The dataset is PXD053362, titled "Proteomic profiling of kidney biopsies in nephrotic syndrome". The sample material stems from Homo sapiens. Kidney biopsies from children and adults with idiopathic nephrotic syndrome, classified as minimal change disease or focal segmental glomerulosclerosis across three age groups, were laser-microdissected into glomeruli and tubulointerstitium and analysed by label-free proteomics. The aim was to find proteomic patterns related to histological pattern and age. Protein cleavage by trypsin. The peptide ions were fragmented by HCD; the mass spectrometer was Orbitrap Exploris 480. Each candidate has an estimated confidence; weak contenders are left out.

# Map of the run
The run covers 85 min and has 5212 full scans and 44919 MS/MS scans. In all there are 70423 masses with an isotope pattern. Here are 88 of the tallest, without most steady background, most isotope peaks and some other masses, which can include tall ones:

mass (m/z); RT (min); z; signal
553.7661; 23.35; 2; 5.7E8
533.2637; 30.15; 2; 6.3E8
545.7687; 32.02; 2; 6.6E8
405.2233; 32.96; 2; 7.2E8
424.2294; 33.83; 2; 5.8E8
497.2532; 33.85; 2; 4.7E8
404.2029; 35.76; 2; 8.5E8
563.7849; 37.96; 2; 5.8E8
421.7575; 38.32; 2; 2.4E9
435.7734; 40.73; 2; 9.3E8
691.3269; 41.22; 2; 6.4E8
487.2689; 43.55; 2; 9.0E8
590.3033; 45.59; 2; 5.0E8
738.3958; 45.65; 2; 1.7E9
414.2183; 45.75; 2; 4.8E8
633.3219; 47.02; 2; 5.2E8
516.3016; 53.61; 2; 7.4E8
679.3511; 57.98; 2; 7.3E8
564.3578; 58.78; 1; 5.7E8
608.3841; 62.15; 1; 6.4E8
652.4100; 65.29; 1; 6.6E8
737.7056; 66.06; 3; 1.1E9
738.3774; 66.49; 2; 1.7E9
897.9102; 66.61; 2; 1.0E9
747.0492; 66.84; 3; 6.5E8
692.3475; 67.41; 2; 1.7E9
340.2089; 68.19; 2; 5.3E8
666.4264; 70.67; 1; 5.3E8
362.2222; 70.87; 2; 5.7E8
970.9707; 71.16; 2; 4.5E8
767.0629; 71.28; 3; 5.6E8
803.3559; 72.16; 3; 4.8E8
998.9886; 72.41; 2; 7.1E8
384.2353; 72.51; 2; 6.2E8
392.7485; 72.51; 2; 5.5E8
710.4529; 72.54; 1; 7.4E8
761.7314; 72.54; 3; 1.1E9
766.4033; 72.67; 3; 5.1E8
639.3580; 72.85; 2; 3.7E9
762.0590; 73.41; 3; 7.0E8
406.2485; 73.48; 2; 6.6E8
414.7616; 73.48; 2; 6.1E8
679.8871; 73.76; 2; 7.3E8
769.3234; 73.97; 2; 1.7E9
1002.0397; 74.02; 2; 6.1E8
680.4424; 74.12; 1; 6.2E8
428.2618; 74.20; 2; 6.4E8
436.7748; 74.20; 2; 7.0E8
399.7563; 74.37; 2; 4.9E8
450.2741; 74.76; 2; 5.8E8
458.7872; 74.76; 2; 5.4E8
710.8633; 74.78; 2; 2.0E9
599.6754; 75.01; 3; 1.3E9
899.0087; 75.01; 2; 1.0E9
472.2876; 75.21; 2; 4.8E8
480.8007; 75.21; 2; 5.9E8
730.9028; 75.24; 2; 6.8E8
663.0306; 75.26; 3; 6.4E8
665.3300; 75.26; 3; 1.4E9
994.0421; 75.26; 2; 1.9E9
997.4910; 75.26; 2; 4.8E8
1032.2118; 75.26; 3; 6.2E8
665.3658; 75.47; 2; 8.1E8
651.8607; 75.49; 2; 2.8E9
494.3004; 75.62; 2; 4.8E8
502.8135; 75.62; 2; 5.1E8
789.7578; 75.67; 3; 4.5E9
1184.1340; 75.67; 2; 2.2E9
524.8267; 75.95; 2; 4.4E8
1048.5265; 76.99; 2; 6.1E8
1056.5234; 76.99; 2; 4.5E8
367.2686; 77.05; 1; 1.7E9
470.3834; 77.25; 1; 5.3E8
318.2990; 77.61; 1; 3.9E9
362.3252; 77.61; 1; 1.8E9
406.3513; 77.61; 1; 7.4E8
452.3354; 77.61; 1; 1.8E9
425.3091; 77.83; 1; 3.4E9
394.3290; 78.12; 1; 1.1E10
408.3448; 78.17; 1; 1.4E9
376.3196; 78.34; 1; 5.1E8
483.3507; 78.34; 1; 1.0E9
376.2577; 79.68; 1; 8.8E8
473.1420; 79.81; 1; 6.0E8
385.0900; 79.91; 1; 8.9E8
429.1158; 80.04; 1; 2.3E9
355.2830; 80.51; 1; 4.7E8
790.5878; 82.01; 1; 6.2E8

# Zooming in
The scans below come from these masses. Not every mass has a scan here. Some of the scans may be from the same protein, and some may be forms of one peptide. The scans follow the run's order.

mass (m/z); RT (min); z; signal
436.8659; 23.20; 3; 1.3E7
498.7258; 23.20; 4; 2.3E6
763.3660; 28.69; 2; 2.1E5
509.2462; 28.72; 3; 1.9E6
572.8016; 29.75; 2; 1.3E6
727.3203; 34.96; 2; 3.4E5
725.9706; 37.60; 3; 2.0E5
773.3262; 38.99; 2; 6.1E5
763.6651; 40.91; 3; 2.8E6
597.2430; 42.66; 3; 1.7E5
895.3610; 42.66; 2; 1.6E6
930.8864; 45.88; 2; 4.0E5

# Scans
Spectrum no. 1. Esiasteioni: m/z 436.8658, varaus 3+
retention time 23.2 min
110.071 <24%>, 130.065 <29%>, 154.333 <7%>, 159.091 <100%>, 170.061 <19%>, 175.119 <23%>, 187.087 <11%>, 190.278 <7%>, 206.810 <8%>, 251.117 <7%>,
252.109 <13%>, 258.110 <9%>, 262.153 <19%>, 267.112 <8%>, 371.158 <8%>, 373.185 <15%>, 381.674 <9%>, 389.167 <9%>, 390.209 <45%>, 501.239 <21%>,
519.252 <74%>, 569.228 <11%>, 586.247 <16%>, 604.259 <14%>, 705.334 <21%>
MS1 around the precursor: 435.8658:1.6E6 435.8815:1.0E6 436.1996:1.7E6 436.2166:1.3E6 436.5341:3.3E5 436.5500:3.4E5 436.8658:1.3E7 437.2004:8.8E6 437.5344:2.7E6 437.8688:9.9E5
Leading candidate: NHHGSAWEQSR [very strong, 99%]
Identified fragments: 175.119: y1, 262.153: y2, 390.209: y3, 519.252: y4, 705.334: y5, 252.109: b2, 389.167: b3, 267.112: b5++, 604.259: b6, 373.185: y3-NH3, 501.239: y4-H2O, 371.158: b3-H2O, 258.110: b5-H2O++, 586.247: b6-H2O, 110.071: H immonium, 159.091: W immonium

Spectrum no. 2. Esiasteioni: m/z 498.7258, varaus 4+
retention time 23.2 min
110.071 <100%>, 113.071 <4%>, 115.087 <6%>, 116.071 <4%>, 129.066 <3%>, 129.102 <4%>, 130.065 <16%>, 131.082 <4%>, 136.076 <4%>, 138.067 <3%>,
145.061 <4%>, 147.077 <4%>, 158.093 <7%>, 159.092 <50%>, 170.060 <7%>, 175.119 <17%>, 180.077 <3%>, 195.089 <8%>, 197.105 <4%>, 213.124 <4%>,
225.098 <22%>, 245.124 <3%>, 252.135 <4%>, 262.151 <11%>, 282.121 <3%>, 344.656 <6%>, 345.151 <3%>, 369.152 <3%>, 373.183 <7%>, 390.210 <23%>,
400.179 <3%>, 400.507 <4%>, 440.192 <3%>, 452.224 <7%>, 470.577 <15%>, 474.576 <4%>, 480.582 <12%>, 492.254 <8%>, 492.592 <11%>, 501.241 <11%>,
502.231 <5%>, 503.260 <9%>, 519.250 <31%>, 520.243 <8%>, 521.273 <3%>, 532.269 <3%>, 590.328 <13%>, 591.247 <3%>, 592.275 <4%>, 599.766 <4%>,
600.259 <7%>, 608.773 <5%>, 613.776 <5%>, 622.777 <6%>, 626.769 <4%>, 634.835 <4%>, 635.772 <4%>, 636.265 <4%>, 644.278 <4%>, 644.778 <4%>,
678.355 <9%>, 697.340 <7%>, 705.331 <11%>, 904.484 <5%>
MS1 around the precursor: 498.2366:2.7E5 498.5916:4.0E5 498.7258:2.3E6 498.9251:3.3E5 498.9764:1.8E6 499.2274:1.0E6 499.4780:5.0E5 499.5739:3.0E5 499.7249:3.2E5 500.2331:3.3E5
Relative to scan 1, this peptide measures about 683.30 Da heavier. Recurring here: scan 1's y1, y2, y3, y4 and y5. Shifted by that mass, divided by the ion's charge: scan 1's b5++ to 608.773 (b12++ here).
Leading candidate: HSGSASRN[+0.9840]HHGSAWEQSR [strong, 90%]
Identified fragments: 175.119: y1, 262.151: y2, 390.210: y3, 519.250: y4, 705.331: y5, 225.098: b2, 282.121: b3, 369.152: b4, 440.192: b5, 608.773: b12++, 644.278: b13++, 158.093: y1-NH3, 245.124: y2-NH3, 373.183: y3-NH3, 501.241: y4-H2O, 502.231: y4-NH3, 344.656: y5-NH3++, 520.243: y9-H2O++, 599.766: b12-H2O++, 600.259: b12-NH3++, 635.772: b13-NH3++, 197.105: a2, 145.061: int(SG), 195.089: int(HG), 110.071: H immonium, 159.092: W immonium, 644.778: b13++ M+1

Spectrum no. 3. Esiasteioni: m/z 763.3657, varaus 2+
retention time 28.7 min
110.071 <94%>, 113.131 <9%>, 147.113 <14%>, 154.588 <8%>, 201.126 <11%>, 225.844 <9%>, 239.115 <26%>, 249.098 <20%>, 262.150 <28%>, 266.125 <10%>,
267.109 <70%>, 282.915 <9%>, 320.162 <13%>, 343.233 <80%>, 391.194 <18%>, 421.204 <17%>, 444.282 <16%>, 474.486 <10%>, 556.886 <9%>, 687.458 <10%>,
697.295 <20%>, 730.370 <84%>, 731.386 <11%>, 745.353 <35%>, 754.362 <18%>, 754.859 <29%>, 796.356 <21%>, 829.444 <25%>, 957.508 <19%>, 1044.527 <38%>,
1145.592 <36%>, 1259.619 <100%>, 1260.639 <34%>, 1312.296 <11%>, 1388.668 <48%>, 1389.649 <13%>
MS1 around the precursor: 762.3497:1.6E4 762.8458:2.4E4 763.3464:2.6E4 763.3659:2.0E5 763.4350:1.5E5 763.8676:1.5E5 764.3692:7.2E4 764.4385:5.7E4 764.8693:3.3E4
Leading candidate: HENTSQVPLQ[+0.9840]ESR [strong, 95%]
Identified fragments: 262.150: y2, 391.194: y3, 730.370: y6, 829.444: y7, 957.508: y8, 1044.527: y9, 1145.592: y10, 1259.619: y11, 1388.668: y12, 267.109: b2, 697.295: b6, 796.356: b7, 249.098: b2-H2O, 239.115: a2, 754.362: parent-H2O++, 754.859: parent-NH3++, 110.071: H immonium

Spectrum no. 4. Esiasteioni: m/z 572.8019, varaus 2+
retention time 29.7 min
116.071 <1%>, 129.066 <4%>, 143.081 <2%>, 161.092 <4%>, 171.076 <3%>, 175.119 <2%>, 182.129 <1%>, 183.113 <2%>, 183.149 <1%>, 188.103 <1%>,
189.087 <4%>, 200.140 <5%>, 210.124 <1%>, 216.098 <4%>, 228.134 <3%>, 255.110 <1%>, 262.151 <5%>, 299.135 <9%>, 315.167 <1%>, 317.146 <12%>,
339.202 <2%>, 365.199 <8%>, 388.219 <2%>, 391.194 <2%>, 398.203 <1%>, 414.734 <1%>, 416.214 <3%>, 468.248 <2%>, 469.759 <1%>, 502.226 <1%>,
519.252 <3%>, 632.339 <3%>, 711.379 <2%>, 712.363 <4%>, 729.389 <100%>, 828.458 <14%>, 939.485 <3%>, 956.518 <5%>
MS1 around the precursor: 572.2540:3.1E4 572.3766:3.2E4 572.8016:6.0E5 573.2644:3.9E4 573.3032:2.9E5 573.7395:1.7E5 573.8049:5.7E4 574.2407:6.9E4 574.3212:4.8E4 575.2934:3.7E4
Leading candidate: TSQVPLQESR [very strong, 99%]
Identified fragments: 175.119: y1, 262.151: y2, 391.194: y3, 519.252: y4, 632.339: y5, 729.389: y6, 365.199: y6++, 828.458: y7, 414.734: y7++, 956.518: y8, 189.087: b2, 317.146: b3, 416.214: b4, 502.226: y4-NH3, 711.379: y6-H2O, 712.363: y6-NH3, 939.485: y8-NH3, 469.759: y8-H2O++, 171.076: b2-H2O, 299.135: b3-H2O, 398.203: b4-H2O, 161.092: a2, 388.219: a4, 188.103: int(SQ-CO), 200.140: int(QV-CO), 216.098: int(SQ), 228.134: int(QV), 315.167: int(SQV), 339.202: int(PLQ), 468.248: int(PLQE)

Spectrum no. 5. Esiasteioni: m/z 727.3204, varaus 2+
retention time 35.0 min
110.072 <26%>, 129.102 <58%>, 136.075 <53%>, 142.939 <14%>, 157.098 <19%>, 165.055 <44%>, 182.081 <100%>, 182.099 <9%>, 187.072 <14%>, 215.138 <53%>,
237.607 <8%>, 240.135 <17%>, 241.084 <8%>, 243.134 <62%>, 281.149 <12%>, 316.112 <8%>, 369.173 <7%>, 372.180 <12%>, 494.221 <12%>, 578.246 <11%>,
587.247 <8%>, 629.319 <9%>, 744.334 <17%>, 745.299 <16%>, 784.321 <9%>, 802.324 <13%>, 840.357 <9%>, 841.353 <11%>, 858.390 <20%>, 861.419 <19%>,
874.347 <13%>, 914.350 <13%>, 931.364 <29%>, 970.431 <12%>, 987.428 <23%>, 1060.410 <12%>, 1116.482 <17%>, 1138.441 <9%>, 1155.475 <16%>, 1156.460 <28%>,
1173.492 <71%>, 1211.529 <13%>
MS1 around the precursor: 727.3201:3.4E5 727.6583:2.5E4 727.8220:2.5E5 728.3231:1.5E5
Leading candidate: LEEKEDNEEGVY [very strong, 99%]
Identified fragments: 182.081: y1, 281.149: y2, 1211.529: y10, 243.134: b2, 372.180: b3, 629.319: b5, 744.334: b6, 858.390: b7, 987.428: b8, 494.221: b8++, 1116.482: b9, 1173.492: b10, 587.247: b10++, 578.246: y5-H2O, 840.357: b7-H2O, 841.353: b7-NH3, 1155.475: b10-H2O, 1156.460: b10-NH3, 215.138: a2, 129.102: int(GV-CO), 157.098: int(GV), 187.072: int(EG), 316.112: int(EEG), 136.075: Y immonium

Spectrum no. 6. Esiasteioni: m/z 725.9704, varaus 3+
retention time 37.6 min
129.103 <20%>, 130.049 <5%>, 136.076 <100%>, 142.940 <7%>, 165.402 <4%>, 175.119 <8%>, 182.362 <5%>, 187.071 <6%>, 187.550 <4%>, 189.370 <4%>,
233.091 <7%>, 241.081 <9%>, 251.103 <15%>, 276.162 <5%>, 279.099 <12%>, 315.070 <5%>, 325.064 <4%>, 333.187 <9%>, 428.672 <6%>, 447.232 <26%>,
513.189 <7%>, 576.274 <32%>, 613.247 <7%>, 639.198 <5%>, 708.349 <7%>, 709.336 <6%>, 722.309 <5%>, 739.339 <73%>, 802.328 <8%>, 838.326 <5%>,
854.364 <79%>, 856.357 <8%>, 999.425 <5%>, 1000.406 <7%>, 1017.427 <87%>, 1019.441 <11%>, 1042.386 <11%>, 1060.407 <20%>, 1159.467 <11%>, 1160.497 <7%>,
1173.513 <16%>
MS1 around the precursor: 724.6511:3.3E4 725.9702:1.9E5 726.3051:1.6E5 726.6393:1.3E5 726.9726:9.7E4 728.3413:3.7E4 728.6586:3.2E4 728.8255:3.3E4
Leading candidate: EEKEDNEEGVYDYENTGR [very strong, 99%]
Identified fragments: 175.119: y1, 333.187: y3, 447.232: y4, 576.274: y5, 739.339: y6, 854.364: y7, 1017.427: y8, 1173.513: y10, 1060.407: b9, 1159.467: b10, 722.309: y6-NH3, 999.425: y8-H2O, 1000.406: y8-NH3, 241.081: b2-H2O, 613.247: b5-H2O, 428.672: b7-H2O++, 1042.386: b9-H2O, 187.071: int(EG), 251.103: int(YD-CO), 279.099: int(YD), 136.076: Y immonium

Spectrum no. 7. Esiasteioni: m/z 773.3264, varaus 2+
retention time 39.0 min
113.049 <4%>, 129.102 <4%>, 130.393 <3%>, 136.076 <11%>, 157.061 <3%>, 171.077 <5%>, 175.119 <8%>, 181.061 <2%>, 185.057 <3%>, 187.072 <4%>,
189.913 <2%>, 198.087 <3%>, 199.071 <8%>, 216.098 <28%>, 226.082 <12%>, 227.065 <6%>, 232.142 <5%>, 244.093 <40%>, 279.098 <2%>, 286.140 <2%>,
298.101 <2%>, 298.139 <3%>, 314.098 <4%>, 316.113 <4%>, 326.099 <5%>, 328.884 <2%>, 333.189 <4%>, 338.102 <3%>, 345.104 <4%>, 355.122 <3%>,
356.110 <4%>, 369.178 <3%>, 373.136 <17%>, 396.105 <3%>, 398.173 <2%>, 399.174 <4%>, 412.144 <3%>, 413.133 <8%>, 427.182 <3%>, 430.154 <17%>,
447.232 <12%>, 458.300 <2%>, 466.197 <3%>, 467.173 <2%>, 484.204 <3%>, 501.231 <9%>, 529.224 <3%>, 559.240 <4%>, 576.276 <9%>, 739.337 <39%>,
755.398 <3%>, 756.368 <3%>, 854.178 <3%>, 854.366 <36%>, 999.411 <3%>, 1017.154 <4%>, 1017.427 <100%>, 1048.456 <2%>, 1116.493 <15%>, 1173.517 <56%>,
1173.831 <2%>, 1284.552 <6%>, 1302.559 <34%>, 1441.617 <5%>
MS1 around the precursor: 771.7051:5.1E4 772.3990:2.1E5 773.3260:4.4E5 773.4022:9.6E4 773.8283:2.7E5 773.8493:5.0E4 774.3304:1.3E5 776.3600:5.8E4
Compared with scan 6, this peptide measures about 630.25 Da lighter. Shared peaks include that scan's y1, y3, y4, y5, y6, y7, y8 and y10. Shifted by that mass: that scan's b9 to 430.154 (b4 here), b10 to 529.224 (b5 here).
Leading candidate: NEEGVYDYENTGR [very strong, 99%]
Identified fragments: 175.119: y1, 232.142: y2, 333.189: y3, 447.232: y4, 576.276: y5, 739.337: y6, 854.366: y7, 1017.427: y8, 1116.493: y9, 1173.517: y10, 1302.559: y11, 244.093: b2, 373.136: b3, 430.154: b4, 529.224: b5, 559.240: y5-NH3, 999.411: y8-H2O, 1284.552: y11-H2O, 226.082: b2-H2O, 227.065: b2-NH3, 355.122: b3-H2O, 356.110: b3-NH3, 412.144: b4-H2O, 413.133: b4-NH3, 216.098: a2, 501.231: a5, 187.072: int(EG), 279.098: int(YD), 286.140: int(EGV), 298.101: int(EEG-H2O), 316.113: int(EEG), 136.076: Y immonium

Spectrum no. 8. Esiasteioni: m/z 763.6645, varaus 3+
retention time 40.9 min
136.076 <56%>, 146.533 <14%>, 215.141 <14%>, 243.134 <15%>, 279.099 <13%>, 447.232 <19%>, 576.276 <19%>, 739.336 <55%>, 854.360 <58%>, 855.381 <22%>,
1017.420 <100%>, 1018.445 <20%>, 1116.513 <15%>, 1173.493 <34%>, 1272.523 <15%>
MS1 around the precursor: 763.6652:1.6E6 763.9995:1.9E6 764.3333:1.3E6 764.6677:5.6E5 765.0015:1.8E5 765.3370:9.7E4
Relative to scan 6, this peptide measures about 113.08 Da heavier. The peaks in common include that scan's y4, y5, y6, y7 and y8. Moved by the same mass: scan 6's b9 to 1173.493 (b10 here).
Leading candidate: LEEKEDNEEGVYDYENTGR [strong, 90%]
Identified fragments: 447.232: y4, 576.276: y5, 739.336: y6, 854.360: y7, 1017.420: y8, 243.134: b2, 1173.493: b10, 215.141: a2, 279.099: int(YD), 136.076: Y immonium

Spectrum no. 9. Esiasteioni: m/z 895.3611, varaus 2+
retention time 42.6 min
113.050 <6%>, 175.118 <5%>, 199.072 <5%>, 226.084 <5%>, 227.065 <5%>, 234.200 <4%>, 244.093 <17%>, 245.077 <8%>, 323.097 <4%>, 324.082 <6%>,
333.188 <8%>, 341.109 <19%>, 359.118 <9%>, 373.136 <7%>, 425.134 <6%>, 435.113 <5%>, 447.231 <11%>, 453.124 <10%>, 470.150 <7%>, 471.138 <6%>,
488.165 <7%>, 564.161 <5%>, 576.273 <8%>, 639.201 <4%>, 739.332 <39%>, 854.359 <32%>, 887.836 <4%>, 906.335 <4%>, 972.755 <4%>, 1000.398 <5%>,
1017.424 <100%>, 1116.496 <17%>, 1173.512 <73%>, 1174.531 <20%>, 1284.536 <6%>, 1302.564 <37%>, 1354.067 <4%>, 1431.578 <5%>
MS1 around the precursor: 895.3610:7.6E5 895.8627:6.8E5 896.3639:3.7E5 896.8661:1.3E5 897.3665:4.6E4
Relative to scan 7, this peptide measures about 244.07 Da heavier. Shared peaks include scan 7's y4, y5, y6, y7, y8, y9, y10 and y11. Moved by the same mass: scan 7's b2 to 488.165 (b4 here).
Leading candidate: EDNEEGVYDYENTGR [very strong, 99%]
Identified fragments: 175.118: y1, 333.188: y3, 447.231: y4, 576.273: y5, 739.332: y6, 854.359: y7, 1017.424: y8, 1116.496: y9, 1173.512: y10, 1302.564: y11, 245.077: b2, 359.118: b3, 488.165: b4, 1000.398: y8-NH3, 1284.536: y11-H2O, 227.065: b2-H2O, 341.109: b3-H2O, 470.150: b4-H2O, 471.138: b4-NH3, 226.084: int(NE-H2O), 244.093: int(NE), 373.136: int(NEE)

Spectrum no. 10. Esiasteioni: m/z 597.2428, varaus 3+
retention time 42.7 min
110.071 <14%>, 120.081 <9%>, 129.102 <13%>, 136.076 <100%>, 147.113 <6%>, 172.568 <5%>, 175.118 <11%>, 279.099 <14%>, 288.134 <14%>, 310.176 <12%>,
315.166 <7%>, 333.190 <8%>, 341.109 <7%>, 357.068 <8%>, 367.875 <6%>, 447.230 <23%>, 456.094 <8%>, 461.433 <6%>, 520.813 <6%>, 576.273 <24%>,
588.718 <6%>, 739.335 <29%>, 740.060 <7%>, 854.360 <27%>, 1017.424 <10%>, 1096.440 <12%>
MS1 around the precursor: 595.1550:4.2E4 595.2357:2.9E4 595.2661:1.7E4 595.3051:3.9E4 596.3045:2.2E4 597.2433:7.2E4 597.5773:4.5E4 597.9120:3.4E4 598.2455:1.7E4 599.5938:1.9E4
The same neutral mass as scan 9, in a different charge state and at about the same time. Shared peaks include that scan's y1, y3, y4, y5, y6, y7 and y8.
Leading candidate: EDNEEGVYDYENTGR [very strong, 99%]
Identified fragments: 175.118: y1, 333.190: y3, 447.230: y4, 576.273: y5, 739.335: y6, 854.360: y7, 1017.424: y8, 341.109: b3-H2O, 279.099: int(YD), 136.076: Y immonium

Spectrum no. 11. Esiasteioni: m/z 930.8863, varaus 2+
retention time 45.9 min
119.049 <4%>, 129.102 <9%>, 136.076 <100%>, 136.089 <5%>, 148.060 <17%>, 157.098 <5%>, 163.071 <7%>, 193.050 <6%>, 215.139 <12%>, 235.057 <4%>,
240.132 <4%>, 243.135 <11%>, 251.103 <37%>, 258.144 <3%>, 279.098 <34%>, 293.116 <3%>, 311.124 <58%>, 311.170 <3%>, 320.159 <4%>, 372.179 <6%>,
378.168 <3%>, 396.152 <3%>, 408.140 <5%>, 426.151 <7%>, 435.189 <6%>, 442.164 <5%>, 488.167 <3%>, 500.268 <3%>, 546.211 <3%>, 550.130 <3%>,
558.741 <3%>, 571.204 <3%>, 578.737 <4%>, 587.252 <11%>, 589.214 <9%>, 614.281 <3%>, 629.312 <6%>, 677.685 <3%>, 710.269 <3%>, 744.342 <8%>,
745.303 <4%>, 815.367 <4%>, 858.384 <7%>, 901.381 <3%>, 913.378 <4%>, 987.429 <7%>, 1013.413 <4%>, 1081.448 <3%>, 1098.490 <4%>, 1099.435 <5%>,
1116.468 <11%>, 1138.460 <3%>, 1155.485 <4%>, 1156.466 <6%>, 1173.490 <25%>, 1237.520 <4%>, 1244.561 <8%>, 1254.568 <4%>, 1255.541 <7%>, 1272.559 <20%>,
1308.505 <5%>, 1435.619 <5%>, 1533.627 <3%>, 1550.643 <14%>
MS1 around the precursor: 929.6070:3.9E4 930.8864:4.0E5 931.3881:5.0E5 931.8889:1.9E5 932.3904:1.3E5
Compared with scan 5, the neutral mass is about 407.13 Da heavier. The peaks in common include that scan's b3, b5, b6, b7, b8, b9, b10 and b10++. Moved by the same mass: scan 5's y1 to 589.214 (y4 here).
Leading candidate: LEEKEDNEEGVYDYE [very strong, 99%]
Identified fragments: 148.060: y1, 311.124: y2, 426.151: y3, 589.214: y4, 745.303: y6, 243.135: b2, 372.179: b3, 500.268: b4, 629.312: b5, 744.342: b6, 858.384: b7, 987.429: b8, 1116.468: b9, 558.741: b9++, 1173.490: b10, 587.252: b10++, 1272.559: b11, 1435.619: b12, 1550.643: b13, 293.116: y2-H2O, 408.140: y3-H2O, 571.204: y4-H2O, 1099.435: b9-NH3, 1155.485: b10-H2O, 1156.466: b10-NH3, 578.737: b10-NH3++, 1255.541: b11-NH3, 1533.627: b13-NH3, 215.139: a2, 1244.561: a11, 129.102: int(GV-CO), 157.098: int(GV), 240.132: int(EK-H2O), 251.103: int(YD-CO), 258.144: int(EK), 279.098: int(YD), 320.159: int(GVY), 378.168: int(VYD), 435.189: int(GVYD), 442.164: int(YDY), 136.076: Y immonium

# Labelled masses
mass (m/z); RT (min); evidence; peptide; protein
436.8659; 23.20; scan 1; NHHGSAWEQSR; FLG, a contaminant
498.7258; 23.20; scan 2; HSGSASRN[+0.9840]HHGSAWEQSR; FLG, a contaminant
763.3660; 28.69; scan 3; HENTSQVPLQ[+0.9840]ESR; FLG, a contaminant
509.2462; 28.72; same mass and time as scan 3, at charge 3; HENTSQVPLQ[+0.9840]ESR; FLG, a contaminant
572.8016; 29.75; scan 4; TSQVPLQESR; FLG, a contaminant
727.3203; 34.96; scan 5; LEEKEDNEEGVY; FLG, a contaminant
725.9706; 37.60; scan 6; EEKEDNEEGVYDYENTGR; FLG, a contaminant
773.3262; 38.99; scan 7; NEEGVYDYENTGR; FLG, a contaminant
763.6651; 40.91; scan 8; LEEKEDNEEGVYDYENTGR; FLG, a contaminant
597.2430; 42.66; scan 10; EDNEEGVYDYENTGR; FLG, a contaminant
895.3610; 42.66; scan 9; EDNEEGVYDYENTGR; FLG, a contaminant
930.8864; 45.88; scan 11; LEEKEDNEEGVYDYE; FLG, a contaminant

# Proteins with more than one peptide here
- Scans 1, 2, 3, 4, 5, 6, 7, 8, 9, 10 and 11: 10 peptides of Filaggrin (FLG, P20930), a common contaminant. These scans cover residues 204-222, 276-288 and 313-330 of its 4061 residues.